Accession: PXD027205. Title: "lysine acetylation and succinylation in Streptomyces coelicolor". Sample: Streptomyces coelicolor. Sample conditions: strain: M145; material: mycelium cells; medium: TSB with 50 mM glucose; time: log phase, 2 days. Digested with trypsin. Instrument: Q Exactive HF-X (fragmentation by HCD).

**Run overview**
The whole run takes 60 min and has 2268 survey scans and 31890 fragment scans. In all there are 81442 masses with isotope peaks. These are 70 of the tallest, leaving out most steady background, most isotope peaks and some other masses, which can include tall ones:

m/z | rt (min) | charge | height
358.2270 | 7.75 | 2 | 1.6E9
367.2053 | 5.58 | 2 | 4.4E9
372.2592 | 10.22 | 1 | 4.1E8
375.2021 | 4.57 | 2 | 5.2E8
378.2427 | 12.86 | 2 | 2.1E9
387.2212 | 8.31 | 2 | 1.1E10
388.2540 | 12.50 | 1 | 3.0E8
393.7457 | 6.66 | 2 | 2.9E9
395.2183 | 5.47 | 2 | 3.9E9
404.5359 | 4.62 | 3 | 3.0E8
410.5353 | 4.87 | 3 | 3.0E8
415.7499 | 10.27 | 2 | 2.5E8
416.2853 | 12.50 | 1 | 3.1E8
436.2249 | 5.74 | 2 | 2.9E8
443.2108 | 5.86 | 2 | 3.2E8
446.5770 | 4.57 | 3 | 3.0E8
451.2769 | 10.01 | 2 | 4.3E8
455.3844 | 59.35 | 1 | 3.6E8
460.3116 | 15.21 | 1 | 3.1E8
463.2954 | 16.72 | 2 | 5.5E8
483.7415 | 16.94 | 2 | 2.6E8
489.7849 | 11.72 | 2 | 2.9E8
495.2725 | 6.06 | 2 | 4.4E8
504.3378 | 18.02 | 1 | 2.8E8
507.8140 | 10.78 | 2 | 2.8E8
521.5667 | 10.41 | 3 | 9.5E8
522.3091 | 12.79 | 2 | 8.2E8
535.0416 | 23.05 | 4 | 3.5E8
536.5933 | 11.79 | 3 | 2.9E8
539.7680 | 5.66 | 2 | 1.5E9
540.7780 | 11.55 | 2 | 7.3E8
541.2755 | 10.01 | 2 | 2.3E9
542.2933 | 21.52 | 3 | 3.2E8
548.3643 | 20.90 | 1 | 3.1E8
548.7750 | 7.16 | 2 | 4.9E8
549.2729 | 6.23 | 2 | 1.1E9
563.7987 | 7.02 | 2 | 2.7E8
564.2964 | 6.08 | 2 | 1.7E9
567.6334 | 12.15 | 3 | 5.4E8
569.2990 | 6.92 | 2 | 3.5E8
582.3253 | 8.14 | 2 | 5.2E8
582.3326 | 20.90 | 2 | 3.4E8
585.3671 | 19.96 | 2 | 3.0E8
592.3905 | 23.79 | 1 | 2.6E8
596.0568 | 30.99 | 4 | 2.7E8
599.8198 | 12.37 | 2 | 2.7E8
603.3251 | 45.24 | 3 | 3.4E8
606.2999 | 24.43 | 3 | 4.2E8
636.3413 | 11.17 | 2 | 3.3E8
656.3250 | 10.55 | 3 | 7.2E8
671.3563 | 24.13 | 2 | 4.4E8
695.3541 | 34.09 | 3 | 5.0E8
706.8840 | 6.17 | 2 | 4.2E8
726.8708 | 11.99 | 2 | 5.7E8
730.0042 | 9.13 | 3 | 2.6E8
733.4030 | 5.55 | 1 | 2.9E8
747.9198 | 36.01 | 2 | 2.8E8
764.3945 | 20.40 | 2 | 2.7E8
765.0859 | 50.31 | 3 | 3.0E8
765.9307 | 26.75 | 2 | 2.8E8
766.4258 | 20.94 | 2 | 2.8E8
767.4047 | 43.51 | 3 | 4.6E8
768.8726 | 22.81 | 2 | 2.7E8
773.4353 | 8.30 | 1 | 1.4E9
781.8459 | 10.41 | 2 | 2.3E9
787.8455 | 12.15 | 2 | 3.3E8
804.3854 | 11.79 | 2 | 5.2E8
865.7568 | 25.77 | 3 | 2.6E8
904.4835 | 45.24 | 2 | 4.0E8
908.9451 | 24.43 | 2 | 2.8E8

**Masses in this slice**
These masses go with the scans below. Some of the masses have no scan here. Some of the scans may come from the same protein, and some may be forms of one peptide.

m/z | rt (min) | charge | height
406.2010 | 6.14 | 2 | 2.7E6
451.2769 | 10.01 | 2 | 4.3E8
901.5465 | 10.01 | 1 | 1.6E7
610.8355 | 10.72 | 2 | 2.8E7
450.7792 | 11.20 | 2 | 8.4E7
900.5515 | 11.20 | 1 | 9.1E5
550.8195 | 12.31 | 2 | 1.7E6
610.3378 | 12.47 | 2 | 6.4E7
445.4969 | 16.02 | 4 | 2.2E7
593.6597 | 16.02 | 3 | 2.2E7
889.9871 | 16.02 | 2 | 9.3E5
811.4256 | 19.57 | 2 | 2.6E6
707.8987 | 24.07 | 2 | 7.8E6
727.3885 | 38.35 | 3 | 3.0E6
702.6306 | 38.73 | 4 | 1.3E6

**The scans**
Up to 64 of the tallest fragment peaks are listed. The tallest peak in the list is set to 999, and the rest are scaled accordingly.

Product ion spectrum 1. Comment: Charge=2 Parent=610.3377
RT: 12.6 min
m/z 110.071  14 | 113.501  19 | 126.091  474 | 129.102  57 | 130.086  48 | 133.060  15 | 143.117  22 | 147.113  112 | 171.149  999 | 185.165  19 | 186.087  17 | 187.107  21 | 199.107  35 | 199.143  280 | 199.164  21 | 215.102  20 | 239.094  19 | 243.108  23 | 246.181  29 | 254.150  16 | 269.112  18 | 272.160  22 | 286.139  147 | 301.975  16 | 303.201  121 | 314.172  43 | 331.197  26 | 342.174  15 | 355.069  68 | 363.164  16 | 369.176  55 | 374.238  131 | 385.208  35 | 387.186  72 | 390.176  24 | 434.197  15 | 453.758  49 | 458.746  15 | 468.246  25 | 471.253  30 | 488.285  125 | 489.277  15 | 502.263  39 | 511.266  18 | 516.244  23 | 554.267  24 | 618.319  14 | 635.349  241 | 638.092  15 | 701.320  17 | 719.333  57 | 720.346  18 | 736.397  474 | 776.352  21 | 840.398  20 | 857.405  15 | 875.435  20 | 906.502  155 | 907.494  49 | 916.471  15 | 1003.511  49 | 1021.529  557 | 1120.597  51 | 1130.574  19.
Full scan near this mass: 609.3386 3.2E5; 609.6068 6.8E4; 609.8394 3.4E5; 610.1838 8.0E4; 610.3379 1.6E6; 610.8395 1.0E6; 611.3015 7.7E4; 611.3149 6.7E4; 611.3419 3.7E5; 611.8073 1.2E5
Labelled peaks:
| m/z | ion |
|---|---|
| 147.113 | y1 |
| 246.181 | y2 |
| 303.201 | y3 |
| 374.238 | y4 |
| 488.285 | y5 |
| 635.349 | y6 |
| 736.397 | y7 |
| 906.502 | y8 |
| 453.758 | y8 2+ |
| 1021.529 | y9 |
| 511.266 | y9 2+ |
| 1120.597 | y10 |
| 199.143 | b2 |
| 314.172 | b3 |
| 129.102 | y1-H2O |
| 130.086 | y1-NH3 |
| 471.253 | y5-NH3 |
| 618.319 | y6-NH3 |
| 1003.511 | y9-H2O |
| 502.263 | y9-H2O 2+ |
| 171.149 | a2 |
| 186.087 | int NA |
| 187.107 | int VD-CO |
| 215.102 | int VD |
| 243.108 | int NAG |
| 254.150 | int K[+42.0106]T-H2O |
| 272.160 | int K[+42.0106]T |
| 286.139 | int DK[+42.0106] |
| 342.174 | int NAGV |
| 363.164 | int TFN |
| 369.176 | int DK[+42.0106]T-H2O |
| 385.208 | int VDK[+42.0106] |
| 387.186 | int DK[+42.0106]T |
| 390.176 | int FNAG |
| 126.091 | K(ac)-NH3 immonium |
| 143.117 | K(ac) immonium |
Top hit: VVDK[+42.0106]TFNAGVK (almost certain, 99%)
Protein: Elongation factor P (efp, Q9KXQ9)

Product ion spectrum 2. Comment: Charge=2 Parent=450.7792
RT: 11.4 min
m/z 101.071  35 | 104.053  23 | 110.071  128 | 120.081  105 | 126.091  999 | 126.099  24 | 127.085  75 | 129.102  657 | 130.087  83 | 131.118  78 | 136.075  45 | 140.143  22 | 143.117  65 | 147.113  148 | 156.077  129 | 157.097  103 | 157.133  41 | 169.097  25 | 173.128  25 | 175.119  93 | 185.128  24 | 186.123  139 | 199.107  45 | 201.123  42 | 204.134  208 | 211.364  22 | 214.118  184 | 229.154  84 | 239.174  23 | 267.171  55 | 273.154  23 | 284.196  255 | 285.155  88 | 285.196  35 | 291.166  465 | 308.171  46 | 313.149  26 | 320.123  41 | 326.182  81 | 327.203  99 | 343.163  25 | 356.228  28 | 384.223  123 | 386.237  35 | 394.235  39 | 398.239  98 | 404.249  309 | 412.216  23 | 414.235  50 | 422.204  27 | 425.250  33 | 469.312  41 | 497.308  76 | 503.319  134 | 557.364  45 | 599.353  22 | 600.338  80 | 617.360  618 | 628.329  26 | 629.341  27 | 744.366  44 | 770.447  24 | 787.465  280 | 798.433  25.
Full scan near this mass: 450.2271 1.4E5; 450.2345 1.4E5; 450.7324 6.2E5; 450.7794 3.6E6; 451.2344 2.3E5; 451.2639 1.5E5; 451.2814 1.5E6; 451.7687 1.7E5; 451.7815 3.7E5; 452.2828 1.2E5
Labelled peaks:
| m/z | ion |
|---|---|
| 147.113 | y1 |
| 204.134 | y2 |
| 291.166 | y3 |
| 404.249 | y4 |
| 503.319 | y5 |
| 617.360 | y6 |
| 787.465 | y7 |
| 394.235 | y7 2+ |
| 284.196 | b2 |
| 398.239 | b3 |
| 497.308 | b4 |
| 129.102 | y1-H2O |
| 130.087 | y1-NH3 |
| 186.123 | y2-H2O |
| 273.154 | y3-H2O |
| 386.237 | y4-H2O |
| 599.353 | y6-H2O |
| 600.338 | y6-NH3 |
| 267.171 | b2-NH3 |
| 469.312 | a4 |
| 173.128 | int LS-CO |
| 201.123 | int LS |
| 214.118 | int NV |
| 285.155 | int K[+42.0106]N |
| 327.203 | int NVL |
| 384.223 | int K[+42.0106]NV |
| 414.235 | int NVLS |
| 126.091 | K(ac)-NH3 immonium |
| 143.117 | K(ac) immonium |
Top hit: LK[+42.0106]NVLSGK (almost certain, 99%)
Protein: Elongation factor P (efp, Q9KXQ9)

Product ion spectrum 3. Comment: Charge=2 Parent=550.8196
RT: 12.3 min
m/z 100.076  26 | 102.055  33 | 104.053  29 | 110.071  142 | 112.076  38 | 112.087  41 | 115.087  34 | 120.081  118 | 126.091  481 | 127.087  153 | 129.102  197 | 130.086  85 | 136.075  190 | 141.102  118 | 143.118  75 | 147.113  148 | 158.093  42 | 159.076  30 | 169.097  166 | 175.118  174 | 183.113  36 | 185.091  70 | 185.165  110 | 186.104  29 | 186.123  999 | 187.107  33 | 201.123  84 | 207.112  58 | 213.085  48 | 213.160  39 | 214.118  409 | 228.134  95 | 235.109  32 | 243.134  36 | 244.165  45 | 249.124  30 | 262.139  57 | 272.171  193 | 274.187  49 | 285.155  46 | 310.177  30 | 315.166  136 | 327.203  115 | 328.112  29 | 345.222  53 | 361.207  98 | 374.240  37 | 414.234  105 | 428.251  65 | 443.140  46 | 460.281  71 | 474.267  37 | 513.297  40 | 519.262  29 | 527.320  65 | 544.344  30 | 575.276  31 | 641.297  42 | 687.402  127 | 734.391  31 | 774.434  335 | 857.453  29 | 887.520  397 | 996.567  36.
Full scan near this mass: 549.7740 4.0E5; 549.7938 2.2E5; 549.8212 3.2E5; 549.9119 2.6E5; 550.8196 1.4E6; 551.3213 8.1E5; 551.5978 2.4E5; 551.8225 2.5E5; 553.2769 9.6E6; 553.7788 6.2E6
Labelled peaks:
| m/z | ion |
|---|---|
| 147.113 | y1 |
| 262.139 | y2 |
| 361.207 | y3 |
| 460.281 | y4 |
| 687.402 | y6 |
| 774.434 | y7 |
| 887.520 | y8 |
| 214.118 | b2 |
| 327.203 | b3 |
| 414.234 | b4 |
| 129.102 | y1-H2O |
| 130.086 | y1-NH3 |
| 310.177 | b3-NH3 |
| 186.123 | a2 |
| 183.113 | int LS-H2O |
| 185.165 | int VL-CO |
| 201.123 | int LS |
| 213.160 | int VL |
| 228.134 | int GK[+42.0106] |
| 315.166 | int SGK[+42.0106] |
| 428.251 | int LSGK[+42.0106] |
| 126.091 | K(ac)-NH3 immonium |
| 143.118 | K(ac) immonium |
Top hit: NVLSGK[+42.0106]VVDK (almost certain, 99%)
Protein: Elongation factor P (efp, Q9KXQ9)

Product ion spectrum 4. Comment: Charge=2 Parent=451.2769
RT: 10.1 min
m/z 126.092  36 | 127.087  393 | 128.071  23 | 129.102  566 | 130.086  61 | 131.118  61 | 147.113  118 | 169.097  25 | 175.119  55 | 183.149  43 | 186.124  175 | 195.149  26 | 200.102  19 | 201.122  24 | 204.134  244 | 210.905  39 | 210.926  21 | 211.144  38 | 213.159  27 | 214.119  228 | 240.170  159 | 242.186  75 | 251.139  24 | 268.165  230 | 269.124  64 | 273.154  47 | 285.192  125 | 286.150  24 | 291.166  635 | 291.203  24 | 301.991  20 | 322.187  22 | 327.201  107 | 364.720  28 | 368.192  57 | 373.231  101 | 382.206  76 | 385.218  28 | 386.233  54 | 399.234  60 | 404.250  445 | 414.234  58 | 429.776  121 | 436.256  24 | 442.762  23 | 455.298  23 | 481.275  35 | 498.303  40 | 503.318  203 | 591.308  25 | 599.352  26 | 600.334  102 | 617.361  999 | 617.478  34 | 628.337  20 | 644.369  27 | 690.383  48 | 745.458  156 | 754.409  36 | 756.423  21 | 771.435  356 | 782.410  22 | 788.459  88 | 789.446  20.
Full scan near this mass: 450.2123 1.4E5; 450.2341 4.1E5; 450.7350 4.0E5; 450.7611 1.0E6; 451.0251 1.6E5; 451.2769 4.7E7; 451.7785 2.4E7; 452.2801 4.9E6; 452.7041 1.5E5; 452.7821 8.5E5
Against scan 2, this peptide measures about 1.00 Da heavier. Recurring here: that scan's y1, y2, y3, y4, y5 and y6. Moved by the same mass: scan 2's b2 to 285.192, b3 to 399.234, b4 to 498.303, y7 to 788.459.
Labelled peaks:
| m/z | ion |
|---|---|
| 147.113 | y1 |
| 204.134 | y2 |
| 291.166 | y3 |
| 404.250 | y4 |
| 503.318 | y5 |
| 617.361 | y6 |
| 788.459 | y7 |
| 285.192 | b2 |
| 399.234 | b3 |
| 498.303 | b4 |
| 129.102 | y1-H2O |
| 130.086 | y1-NH3 |
| 186.124 | y2-H2O |
| 273.154 | y3-H2O |
| 599.352 | y6-H2O |
| 600.334 | y6-NH3 |
| 771.435 | y7-NH3 |
| 268.165 | b2-NH3 |
| 382.206 | b3-NH3 |
| 481.275 | b4-NH3 |
| 442.762 | precursor-NH3 2+ |
| 201.122 | int LS |
| 213.159 | int VL |
| 214.119 | int NV |
| 286.150 | int K[+43.0058]N |
| 327.201 | int NVL |
| 385.218 | int K[+43.0058]NV |
| 414.234 | int NVLS |
Top hit: LK[+43.0058]NVLSGK (highly likely, 85%)
Protein: Elongation factor P (efp, Q9KXQ9)

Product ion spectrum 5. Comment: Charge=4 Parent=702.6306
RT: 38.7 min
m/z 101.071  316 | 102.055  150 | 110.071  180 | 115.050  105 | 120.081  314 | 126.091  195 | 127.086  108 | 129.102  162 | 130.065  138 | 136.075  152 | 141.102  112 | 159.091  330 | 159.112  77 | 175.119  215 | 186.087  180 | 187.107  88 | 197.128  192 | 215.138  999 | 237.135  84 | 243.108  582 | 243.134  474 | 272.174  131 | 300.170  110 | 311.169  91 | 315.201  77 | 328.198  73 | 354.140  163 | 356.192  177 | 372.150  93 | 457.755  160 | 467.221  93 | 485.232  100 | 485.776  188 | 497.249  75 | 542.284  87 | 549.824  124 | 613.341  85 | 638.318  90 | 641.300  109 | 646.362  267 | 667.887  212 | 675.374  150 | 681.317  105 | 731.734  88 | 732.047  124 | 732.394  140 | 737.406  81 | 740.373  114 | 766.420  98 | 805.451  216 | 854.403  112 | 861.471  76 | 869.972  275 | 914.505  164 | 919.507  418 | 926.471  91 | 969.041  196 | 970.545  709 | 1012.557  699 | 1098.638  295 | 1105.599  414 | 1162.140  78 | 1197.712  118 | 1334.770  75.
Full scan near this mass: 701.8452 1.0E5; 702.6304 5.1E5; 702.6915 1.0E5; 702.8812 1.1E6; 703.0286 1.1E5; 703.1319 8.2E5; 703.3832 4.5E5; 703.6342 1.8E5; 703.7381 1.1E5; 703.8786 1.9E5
Labelled peaks:
| m/z | ion |
|---|---|
| 175.119 | y1 |
| 646.362 | y6 |
| 970.545 | y9 |
| 485.776 | y9 2+ |
| 1098.638 | y10 |
| 549.824 | y10 2+ |
| 1197.712 | y11 |
| 1334.770 | y12 |
| 667.887 | y12 2+ |
| 805.451 | y14 2+ |
| 869.972 | y15 2+ |
| 919.507 | y16 2+ |
| 613.341 | y16 3+ |
| 969.041 | y17 2+ |
| 1012.557 | y18 2+ |
| 675.374 | y18 3+ |
| 1105.599 | y19 2+ |
| 737.406 | y19 3+ |
| 1162.140 | y20 2+ |
| 243.134 | b2 |
| 485.232 | b5 |
| 467.221 | b5-H2O |
| 854.403 | b8-NH3 |
| 215.138 | a2 |
| 115.050 | int GG |
| 159.112 | int SV-CO |
| 186.087 | int GQ |
| 187.107 | int SV |
| 237.135 | int HV |
| 243.108 | int GGQ |
| 272.174 | int LW-CO |
| 300.170 | int LW |
| 356.192 | int GGQL |
| 372.150 | int EGGQ |
| 101.071 | Q immonium |
| 102.055 | E immonium |
| 110.071 | H immonium |
| 120.081 | F immonium |
| 126.091 | K(ac)-NH3 immonium |
| 159.091 | W immonium |
Top hit: LEGGQLWSVVEFQHVKPGK[+42.0106]GPAFVR (almost certain, 99%)
Protein: Elongation factor P (efp, Q9KXQ9)

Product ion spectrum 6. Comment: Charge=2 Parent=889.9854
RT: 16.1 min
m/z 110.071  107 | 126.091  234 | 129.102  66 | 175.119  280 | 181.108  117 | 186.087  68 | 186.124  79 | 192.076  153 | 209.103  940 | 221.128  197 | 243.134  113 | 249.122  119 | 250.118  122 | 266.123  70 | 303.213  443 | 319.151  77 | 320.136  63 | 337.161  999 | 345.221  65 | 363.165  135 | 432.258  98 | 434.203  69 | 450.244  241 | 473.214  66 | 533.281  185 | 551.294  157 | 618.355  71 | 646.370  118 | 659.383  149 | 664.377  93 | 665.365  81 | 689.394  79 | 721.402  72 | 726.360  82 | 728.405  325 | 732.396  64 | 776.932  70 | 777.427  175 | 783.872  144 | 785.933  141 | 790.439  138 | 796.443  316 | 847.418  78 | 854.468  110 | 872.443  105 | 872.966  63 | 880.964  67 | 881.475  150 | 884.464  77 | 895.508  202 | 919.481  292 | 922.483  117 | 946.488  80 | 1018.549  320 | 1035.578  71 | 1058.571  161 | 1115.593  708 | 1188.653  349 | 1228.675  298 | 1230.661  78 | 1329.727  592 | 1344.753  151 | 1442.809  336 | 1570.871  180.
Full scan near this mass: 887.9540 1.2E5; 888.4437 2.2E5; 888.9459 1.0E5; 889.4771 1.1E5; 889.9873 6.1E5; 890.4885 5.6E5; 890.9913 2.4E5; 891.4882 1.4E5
Labelled peaks:
| m/z | ion |
|---|---|
| 175.119 | y1 |
| 303.213 | y2 |
| 618.355 | y5 |
| 689.394 | y6 |
| 790.439 | y7 |
| 919.481 | y8 |
| 1018.549 | y9 |
| 1188.653 | y10 |
| 1344.753 | y12 |
| 249.122 | b2 |
| 363.165 | b3 |
| 434.203 | b4 |
| 473.214 | b5-H2O |
| 221.128 | a2 |
| 880.964 | precursor-NH3 2+ |
| 126.091 | K(ac)-NH3 immonium |
Top hit: TFNAGVK[+42.0106]VETATVDKR at M+1 (highly likely, 90%)
Protein: Elongation factor P (efp, Q9KXQ9)

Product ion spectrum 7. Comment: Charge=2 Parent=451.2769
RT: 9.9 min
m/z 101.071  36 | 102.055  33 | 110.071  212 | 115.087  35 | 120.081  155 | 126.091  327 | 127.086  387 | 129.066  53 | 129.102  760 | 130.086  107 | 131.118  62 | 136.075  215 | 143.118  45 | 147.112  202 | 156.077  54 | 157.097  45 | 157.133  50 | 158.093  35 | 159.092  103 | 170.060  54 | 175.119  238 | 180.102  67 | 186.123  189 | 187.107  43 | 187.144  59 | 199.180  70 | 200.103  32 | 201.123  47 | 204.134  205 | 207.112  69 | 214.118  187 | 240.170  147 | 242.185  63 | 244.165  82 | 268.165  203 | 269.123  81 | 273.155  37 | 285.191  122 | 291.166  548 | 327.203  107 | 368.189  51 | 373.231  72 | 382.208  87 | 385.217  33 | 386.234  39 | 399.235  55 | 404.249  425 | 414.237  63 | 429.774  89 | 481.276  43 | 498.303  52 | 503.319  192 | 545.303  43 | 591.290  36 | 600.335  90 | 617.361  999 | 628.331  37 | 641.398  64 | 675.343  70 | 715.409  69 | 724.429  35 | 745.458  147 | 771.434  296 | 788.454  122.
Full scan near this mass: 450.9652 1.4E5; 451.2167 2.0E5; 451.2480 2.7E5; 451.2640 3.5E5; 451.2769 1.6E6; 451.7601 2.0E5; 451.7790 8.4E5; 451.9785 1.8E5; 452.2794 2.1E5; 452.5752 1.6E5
The same precursor as scan 4 and at about the same time. Shared peaks include scan 4's b4, y1, y2, y3, y4, y5, y6 and y7.
Labelled peaks:
| m/z | ion |
|---|---|
| 147.112 | y1 |
| 204.134 | y2 |
| 291.166 | y3 |
| 404.249 | y4 |
| 503.319 | y5 |
| 617.361 | y6 |
| 788.454 | y7 |
| 285.191 | b2 |
| 399.235 | b3 |
| 498.303 | b4 |
| 129.102 | y1-H2O |
| 130.086 | y1-NH3 |
| 186.123 | y2-H2O |
| 187.107 | y2-NH3 |
| 273.155 | y3-H2O |
| 600.335 | y6-NH3 |
| 771.434 | y7-NH3 |
| 268.165 | b2-NH3 |
| 382.208 | b3-NH3 |
| 481.276 | b4-NH3 |
| 201.123 | int LS |
| 214.118 | int NV |
| 327.203 | int NVL |
| 385.217 | int K[+43.0058]NV |
| 414.237 | int NVLS |
Top hit: LK[+43.0058]NVLSGK (about even, 60%); [+43.0058]-LKNVLSGK (less likely, 30%)
Protein: Elongation factor P (efp, Q9KXQ9)

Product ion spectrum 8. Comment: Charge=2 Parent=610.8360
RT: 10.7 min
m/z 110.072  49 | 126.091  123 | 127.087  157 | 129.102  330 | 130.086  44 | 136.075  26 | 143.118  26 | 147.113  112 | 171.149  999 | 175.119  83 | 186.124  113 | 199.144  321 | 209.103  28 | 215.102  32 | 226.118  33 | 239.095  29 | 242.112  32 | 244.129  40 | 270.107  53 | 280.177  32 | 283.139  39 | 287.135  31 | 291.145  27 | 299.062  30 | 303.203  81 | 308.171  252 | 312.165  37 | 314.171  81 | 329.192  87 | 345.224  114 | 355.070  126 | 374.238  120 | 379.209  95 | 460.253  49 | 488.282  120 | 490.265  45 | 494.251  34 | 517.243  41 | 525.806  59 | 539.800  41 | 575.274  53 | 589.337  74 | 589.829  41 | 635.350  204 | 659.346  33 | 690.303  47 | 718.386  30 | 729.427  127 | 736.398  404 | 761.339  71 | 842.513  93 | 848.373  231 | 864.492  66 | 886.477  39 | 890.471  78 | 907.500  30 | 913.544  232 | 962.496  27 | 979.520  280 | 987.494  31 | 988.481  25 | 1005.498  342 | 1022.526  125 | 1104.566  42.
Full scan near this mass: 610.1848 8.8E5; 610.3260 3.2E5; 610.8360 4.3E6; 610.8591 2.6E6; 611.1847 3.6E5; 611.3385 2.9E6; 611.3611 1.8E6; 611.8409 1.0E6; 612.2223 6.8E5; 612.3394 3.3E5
Relative to scan 1, the neutral mass is about 1.00 Da heavier. Shared peaks include scan 1's b2, b3, y1, y3, y4, y5, y6 and y7. Moved by the same mass: scan 1's y8 to 907.500, y9 to 1022.526.
Labelled peaks:
| m/z | ion |
|---|---|
| 147.113 | y1 |
| 303.203 | y3 |
| 374.238 | y4 |
| 488.282 | y5 |
| 635.350 | y6 |
| 736.398 | y7 |
| 907.500 | y8 |
| 1022.526 | y9 |
| 199.144 | b2 |
| 314.171 | b3 |
| 129.102 | y1-H2O |
| 130.086 | y1-NH3 |
| 718.386 | y7-H2O |
| 890.471 | y8-NH3 |
| 1005.498 | y9-NH3 |
| 1104.566 | y10-NH3 |
| 171.149 | a2 |
| 215.102 | int VD |
| 287.135 | int DK[+43.0058] |
Top hit: VVDK[+43.0058]TFNAGVK (highly likely, 90%)
Protein: Elongation factor P (efp, Q9KXQ9)

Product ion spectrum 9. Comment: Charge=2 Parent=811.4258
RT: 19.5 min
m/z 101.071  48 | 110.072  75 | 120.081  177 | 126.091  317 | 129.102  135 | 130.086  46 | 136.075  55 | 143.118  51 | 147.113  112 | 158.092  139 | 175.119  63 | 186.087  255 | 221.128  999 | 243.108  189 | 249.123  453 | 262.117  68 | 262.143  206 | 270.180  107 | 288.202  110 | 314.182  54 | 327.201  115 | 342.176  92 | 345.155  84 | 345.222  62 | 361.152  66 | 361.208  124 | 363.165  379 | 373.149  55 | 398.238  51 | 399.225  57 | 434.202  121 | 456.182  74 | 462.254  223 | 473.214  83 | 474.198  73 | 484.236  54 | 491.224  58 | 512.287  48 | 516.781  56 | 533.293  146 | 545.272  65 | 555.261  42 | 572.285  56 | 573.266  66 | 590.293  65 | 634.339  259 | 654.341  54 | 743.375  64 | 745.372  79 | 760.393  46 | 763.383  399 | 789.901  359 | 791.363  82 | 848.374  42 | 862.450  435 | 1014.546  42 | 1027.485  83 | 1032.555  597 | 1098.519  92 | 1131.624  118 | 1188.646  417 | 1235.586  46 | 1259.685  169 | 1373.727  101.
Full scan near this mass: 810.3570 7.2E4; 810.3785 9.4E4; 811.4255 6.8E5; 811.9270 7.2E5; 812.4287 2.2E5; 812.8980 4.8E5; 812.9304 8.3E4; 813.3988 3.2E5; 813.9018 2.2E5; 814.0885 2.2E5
Labelled peaks:
| m/z | ion |
|---|---|
| 147.113 | y1 |
| 361.208 | y3 |
| 462.254 | y4 |
| 533.293 | y5 |
| 634.339 | y6 |
| 763.383 | y7 |
| 862.450 | y8 |
| 1032.555 | y9 |
| 516.781 | y9 2+ |
| 1131.624 | y10 |
| 1188.646 | y11 |
| 1259.685 | y12 |
| 1373.727 | y13 |
| 249.123 | b2 |
| 363.165 | b3 |
| 434.202 | b4 |
| 491.224 | b5 |
| 590.293 | b6 |
| 760.393 | b7 |
| 129.102 | y1-H2O |
| 130.086 | y1-NH3 |
| 745.372 | y7-H2O |
| 1014.546 | y9-H2O |
| 345.155 | b3-H2O |
| 473.214 | b5-H2O |
| 474.198 | b5-NH3 |
| 572.285 | b6-H2O |
| 573.266 | b6-NH3 |
| 743.375 | b7-NH3 |
| 221.128 | a2 |
| 158.092 | int NA-CO |
| 186.087 | int NA |
| 243.108 | int NAG |
| 262.117 | int FN |
| 270.180 | int VK[+42.0106] |
| 327.201 | int GVK[+42.0106] |
| 342.176 | int NAGV |
| 398.238 | int AGVK[+42.0106] |
| 399.225 | int K[+42.0106]VE |
| 120.081 | F immonium |
| 126.091 | K(ac)-NH3 immonium |
| 143.118 | K(ac) immonium |
Top hit: TFNAGVK[+42.0106]VETATVDK (almost certain, 99%)
Protein: Elongation factor P (efp, Q9KXQ9)

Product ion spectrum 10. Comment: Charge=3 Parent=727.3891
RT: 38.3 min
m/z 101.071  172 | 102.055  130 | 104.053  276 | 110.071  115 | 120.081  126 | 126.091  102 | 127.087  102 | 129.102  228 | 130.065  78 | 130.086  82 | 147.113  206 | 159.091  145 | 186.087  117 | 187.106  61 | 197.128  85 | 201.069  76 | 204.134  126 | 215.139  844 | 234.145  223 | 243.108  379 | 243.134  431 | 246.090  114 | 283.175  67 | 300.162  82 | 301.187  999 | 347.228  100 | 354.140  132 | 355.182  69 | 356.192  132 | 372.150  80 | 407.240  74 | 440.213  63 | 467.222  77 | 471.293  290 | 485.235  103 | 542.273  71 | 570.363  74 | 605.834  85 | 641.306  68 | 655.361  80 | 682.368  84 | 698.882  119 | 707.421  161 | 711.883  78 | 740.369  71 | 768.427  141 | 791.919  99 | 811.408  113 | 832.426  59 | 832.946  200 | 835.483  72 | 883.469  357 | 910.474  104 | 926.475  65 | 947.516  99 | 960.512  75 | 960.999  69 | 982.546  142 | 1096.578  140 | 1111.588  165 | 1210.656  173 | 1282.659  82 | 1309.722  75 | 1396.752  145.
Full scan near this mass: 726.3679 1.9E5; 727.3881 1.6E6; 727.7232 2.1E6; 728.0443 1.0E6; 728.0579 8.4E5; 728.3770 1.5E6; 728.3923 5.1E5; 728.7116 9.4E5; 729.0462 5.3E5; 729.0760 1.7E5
Relative to scan 5, the neutral mass is about 627.35 Da lighter. Recurring here: scan 5's b2 and b5. Moved by the same mass, divided by the ion's charge: scan 5's y10 to 471.293 (y4 here), y11 to 570.363 (y5 here), y12 to 707.421 (y6 here), y16 2+ to 605.834 (y10 2+ here), y17 2+ to 655.361 (y11 2+ here).
Labelled peaks:
| m/z | ion |
|---|---|
| 147.113 | y1 |
| 204.134 | y2 |
| 301.187 | y3 |
| 471.293 | y4 |
| 570.363 | y5 |
| 707.421 | y6 |
| 835.483 | y7 |
| 982.546 | y8 |
| 1111.588 | y9 |
| 1210.656 | y10 |
| 605.834 | y10 2+ |
| 1309.722 | y11 |
| 655.361 | y11 2+ |
| 1396.752 | y12 |
| 698.882 | y12 2+ |
| 791.919 | y13 2+ |
| 243.134 | b2 |
| 485.235 | b5 |
| 129.102 | y1-H2O |
| 130.086 | y1-NH3 |
| 187.106 | y2-NH3 |
| 283.175 | y3-H2O |
| 960.512 | y17-H2O 2+ |
| 960.999 | y17-NH3 2+ |
| 467.222 | b5-H2O |
| 215.139 | a2 |
| 186.087 | int GQ |
| 243.108 | int GGQ |
| 356.192 | int GGQL |
| 372.150 | int EGGQ |
| 407.240 | int HVK[+42.0106] |
| 101.071 | Q immonium |
| 102.055 | E immonium |
| 110.071 | H immonium |
| 120.081 | F immonium |
| 126.091 | K(ac)-NH3 immonium |
| 159.091 | W immonium |
Top hit: LEGGQLWSVVEFQHVK[+42.0106]PGK (almost certain, 99%)
Protein: Elongation factor P (efp, Q9KXQ9)

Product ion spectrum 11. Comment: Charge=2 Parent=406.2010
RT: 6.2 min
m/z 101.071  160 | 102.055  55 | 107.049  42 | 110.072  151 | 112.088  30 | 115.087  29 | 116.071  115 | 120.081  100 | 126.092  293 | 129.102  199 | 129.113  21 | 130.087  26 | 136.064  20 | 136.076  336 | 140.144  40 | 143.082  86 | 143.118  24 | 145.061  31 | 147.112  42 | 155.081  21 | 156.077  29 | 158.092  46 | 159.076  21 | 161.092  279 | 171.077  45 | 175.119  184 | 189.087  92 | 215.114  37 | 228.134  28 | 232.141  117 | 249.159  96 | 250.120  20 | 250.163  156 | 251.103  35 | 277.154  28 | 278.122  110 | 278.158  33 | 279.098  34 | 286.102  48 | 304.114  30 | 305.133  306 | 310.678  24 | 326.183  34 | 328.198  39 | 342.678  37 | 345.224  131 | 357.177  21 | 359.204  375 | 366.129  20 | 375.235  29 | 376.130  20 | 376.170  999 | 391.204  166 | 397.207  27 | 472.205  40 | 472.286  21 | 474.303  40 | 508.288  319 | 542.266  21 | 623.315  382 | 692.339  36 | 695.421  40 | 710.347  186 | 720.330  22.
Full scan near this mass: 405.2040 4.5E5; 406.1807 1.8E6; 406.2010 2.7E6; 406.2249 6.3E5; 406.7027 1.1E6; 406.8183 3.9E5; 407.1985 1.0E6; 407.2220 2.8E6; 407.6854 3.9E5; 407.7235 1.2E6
Labelled peaks:
| m/z | ion |
|---|---|
| 175.119 | y1 |
| 232.141 | y2 |
| 345.224 | y3 |
| 508.288 | y4 |
| 623.315 | y5 |
| 710.347 | y6 |
| 189.087 | b2 |
| 304.114 | b3 |
| 158.092 | y1-NH3 |
| 215.114 | y2-NH3 |
| 328.198 | y3-NH3 |
| 692.339 | y6-H2O |
| 171.077 | b2-H2O |
| 286.102 | b3-H2O |
| 161.092 | a2 |
| 366.129 | int SDY |
| 112.088 | R-NH3 immonium |
| 129.113 | R immonium |
| 136.076 | Y immonium |
Top hit: TSDYLGR (almost certain, 99%)
Protein: Elongation factor P (efp, Q9KXQ9)

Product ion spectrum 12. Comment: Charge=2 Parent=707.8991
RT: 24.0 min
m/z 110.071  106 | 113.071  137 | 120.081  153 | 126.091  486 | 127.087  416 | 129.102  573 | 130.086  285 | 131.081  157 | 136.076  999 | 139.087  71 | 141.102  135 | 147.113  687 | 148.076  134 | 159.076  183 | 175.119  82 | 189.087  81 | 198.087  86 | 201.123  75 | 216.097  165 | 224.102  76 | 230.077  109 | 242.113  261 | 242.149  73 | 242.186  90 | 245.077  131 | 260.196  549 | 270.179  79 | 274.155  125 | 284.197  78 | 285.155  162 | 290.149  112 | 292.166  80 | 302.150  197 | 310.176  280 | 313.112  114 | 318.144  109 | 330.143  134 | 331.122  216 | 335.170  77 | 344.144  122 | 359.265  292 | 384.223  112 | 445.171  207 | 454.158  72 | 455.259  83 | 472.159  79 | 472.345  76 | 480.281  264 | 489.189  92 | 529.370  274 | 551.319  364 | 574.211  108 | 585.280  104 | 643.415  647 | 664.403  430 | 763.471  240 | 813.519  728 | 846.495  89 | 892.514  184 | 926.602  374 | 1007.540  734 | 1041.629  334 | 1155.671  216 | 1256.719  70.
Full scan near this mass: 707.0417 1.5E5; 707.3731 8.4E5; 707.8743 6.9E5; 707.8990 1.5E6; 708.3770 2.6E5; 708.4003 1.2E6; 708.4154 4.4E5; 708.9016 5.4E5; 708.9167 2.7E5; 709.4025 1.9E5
Labelled peaks:
| m/z | ion |
|---|---|
| 147.113 | y1 |
| 260.196 | y2 |
| 359.265 | y3 |
| 472.345 | y4 |
| 529.370 | y5 |
| 643.415 | y6 |
| 813.519 | y7 |
| 926.602 | y8 |
| 1041.629 | y9 |
| 1155.671 | y10 |
| 1256.719 | y11 |
| 159.076 | b2 |
| 489.189 | b5 |
| 129.102 | y1-H2O |
| 130.086 | y1-NH3 |
| 242.186 | y2-H2O |
| 242.113 | b3-H2O |
| 131.081 | a2 |
| 270.179 | int GLV |
| 285.155 | int NGL |
| 313.112 | int TND-H2O |
| 331.122 | int TND |
| 384.223 | int NGLV |
| 455.259 | int LK[+42.0106]NG |
| 126.091 | K(ac)-NH3 immonium |
Top hit: ASTNDLK[+42.0106]NGLVLK (almost certain, 99%)
Protein: Elongation factor P (efp, Q9KXQ9)

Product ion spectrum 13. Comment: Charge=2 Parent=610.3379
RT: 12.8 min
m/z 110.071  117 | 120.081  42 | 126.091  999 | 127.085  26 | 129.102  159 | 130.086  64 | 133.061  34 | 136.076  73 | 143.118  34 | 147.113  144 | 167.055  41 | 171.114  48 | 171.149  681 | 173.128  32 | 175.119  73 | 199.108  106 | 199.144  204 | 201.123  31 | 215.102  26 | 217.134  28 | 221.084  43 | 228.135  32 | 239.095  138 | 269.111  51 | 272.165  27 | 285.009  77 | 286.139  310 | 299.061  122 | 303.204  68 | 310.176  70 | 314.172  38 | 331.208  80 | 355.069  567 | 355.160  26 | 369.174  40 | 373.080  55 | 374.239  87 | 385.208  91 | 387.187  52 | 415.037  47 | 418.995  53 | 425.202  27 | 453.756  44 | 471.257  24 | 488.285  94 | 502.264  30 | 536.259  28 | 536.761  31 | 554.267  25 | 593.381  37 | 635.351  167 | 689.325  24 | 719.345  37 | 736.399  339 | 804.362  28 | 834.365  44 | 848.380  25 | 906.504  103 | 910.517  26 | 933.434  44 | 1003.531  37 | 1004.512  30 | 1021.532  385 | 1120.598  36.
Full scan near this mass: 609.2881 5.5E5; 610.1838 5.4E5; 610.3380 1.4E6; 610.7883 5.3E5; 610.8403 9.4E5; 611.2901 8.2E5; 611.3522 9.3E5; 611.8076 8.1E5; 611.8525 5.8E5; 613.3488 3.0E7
The same precursor as scan 1 and at about the same time. Recurring here: that scan's y4, y5, y6, y7, y8, y8 2+, y9 and y10.
Labelled peaks:
| m/z | ion |
|---|---|
| 147.113 | y1 |
| 303.204 | y3 |
| 374.239 | y4 |
| 488.285 | y5 |
| 635.351 | y6 |
| 736.399 | y7 |
| 906.504 | y8 |
| 453.756 | y8 2+ |
| 1021.532 | y9 |
| 1120.598 | y10 |
| 199.144 | b2 |
| 314.172 | b3 |
| 129.102 | y1-H2O |
| 130.086 | y1-NH3 |
| 471.257 | y5-NH3 |
| 1004.512 | y9-NH3 |
| 502.264 | y9-H2O 2+ |
| 171.149 | a2 |
| 228.135 | int AGV |
| 369.174 | int DK[+42.0106]T-H2O |
| 385.208 | int VDK[+42.0106] |
| 387.187 | int DK[+42.0106]T |
| 120.081 | F immonium |
| 126.091 | K(ac)-NH3 immonium |
| 143.118 | K(ac) immonium |
Top hit: VVDK[+42.0106]TFNAGVK (almost certain, 99%)
Protein: Elongation factor P (efp, Q9KXQ9)

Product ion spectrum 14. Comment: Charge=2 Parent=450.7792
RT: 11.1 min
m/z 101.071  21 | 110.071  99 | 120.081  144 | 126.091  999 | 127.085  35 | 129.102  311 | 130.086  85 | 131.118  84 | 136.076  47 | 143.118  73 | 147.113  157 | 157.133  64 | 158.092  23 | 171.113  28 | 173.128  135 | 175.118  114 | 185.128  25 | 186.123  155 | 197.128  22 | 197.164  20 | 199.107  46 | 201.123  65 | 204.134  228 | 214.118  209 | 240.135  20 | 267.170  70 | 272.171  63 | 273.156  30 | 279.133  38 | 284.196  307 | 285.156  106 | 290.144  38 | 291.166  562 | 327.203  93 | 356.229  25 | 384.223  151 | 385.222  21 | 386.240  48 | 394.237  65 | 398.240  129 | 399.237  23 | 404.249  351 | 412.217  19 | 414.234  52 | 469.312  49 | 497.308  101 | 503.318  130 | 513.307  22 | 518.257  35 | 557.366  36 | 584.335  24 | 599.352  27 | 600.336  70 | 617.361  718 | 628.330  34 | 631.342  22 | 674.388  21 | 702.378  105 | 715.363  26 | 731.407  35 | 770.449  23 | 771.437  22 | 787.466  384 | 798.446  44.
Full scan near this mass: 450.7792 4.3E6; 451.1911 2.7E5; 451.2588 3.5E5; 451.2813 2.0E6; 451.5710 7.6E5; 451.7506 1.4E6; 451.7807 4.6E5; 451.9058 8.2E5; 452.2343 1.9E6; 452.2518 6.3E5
The same precursor as scan 2 and at about the same time. Recurring here: that scan's y1, y2, y3, y4, y5, y6, y7 and y7 2+.
Labelled peaks:
| m/z | ion |
|---|---|
| 147.113 | y1 |
| 204.134 | y2 |
| 291.166 | y3 |
| 404.249 | y4 |
| 503.318 | y5 |
| 617.361 | y6 |
| 787.466 | y7 |
| 394.237 | y7 2+ |
| 284.196 | b2 |
| 398.240 | b3 |
| 497.308 | b4 |
| 129.102 | y1-H2O |
| 130.086 | y1-NH3 |
| 186.123 | y2-H2O |
| 273.156 | y3-H2O |
| 386.240 | y4-H2O |
| 599.352 | y6-H2O |
| 600.336 | y6-NH3 |
| 267.170 | b2-NH3 |
| 469.312 | a4 |
| 173.128 | int LS-CO |
| 201.123 | int LS |
| 214.118 | int NV |
| 285.156 | int K[+42.0106]N |
| 327.203 | int NVL |
| 384.223 | int K[+42.0106]NV |
| 414.234 | int NVLS |
| 126.091 | K(ac)-NH3 immonium |
| 143.118 | K(ac) immonium |
Top hit: LK[+42.0106]NVLSGK (almost certain, 99%)
Protein: Elongation factor P (efp, Q9KXQ9)

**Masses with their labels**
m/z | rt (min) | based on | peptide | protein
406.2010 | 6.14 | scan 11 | TSDYLGR | efp
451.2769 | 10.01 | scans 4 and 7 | LK[+43.0058]NVLSGK | efp
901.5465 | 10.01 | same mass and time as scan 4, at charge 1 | LK[+43.0058]NVLSGK | efp
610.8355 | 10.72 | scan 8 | VVDK[+43.0058]TFNAGVK | efp
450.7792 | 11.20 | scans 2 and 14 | LK[+42.0106]NVLSGK | efp
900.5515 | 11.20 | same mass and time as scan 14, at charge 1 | LK[+42.0106]NVLSGK | efp
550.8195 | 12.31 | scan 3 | NVLSGK[+42.0106]VVDK | efp
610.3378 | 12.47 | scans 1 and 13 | VVDK[+42.0106]TFNAGVK | efp
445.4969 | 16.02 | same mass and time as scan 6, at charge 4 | TFNAGVK[+42.0106]VETATVDKR at M+1 | efp
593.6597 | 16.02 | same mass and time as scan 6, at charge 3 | TFNAGVK[+42.0106]VETATVDKR at M+1 | efp
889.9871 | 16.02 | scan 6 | TFNAGVK[+42.0106]VETATVDKR at M+1 | efp
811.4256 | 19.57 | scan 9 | TFNAGVK[+42.0106]VETATVDK | efp
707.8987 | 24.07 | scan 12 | ASTNDLK[+42.0106]NGLVLK | efp
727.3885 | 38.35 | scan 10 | LEGGQLWSVVEFQHVK[+42.0106]PGK | efp
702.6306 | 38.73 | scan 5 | LEGGQLWSVVEFQHVKPGK[+42.0106]GPAFVR | efp

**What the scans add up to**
- Scans 1, 2, 3, 4, 5, 6, 7, 8, 9, 10, 11, 12, 13 and 14: 9 peptides of Elongation factor P (efp, Q9KXQ9). These scans cover residues 2-39, 42-69 and 179-185 of its 188 residues.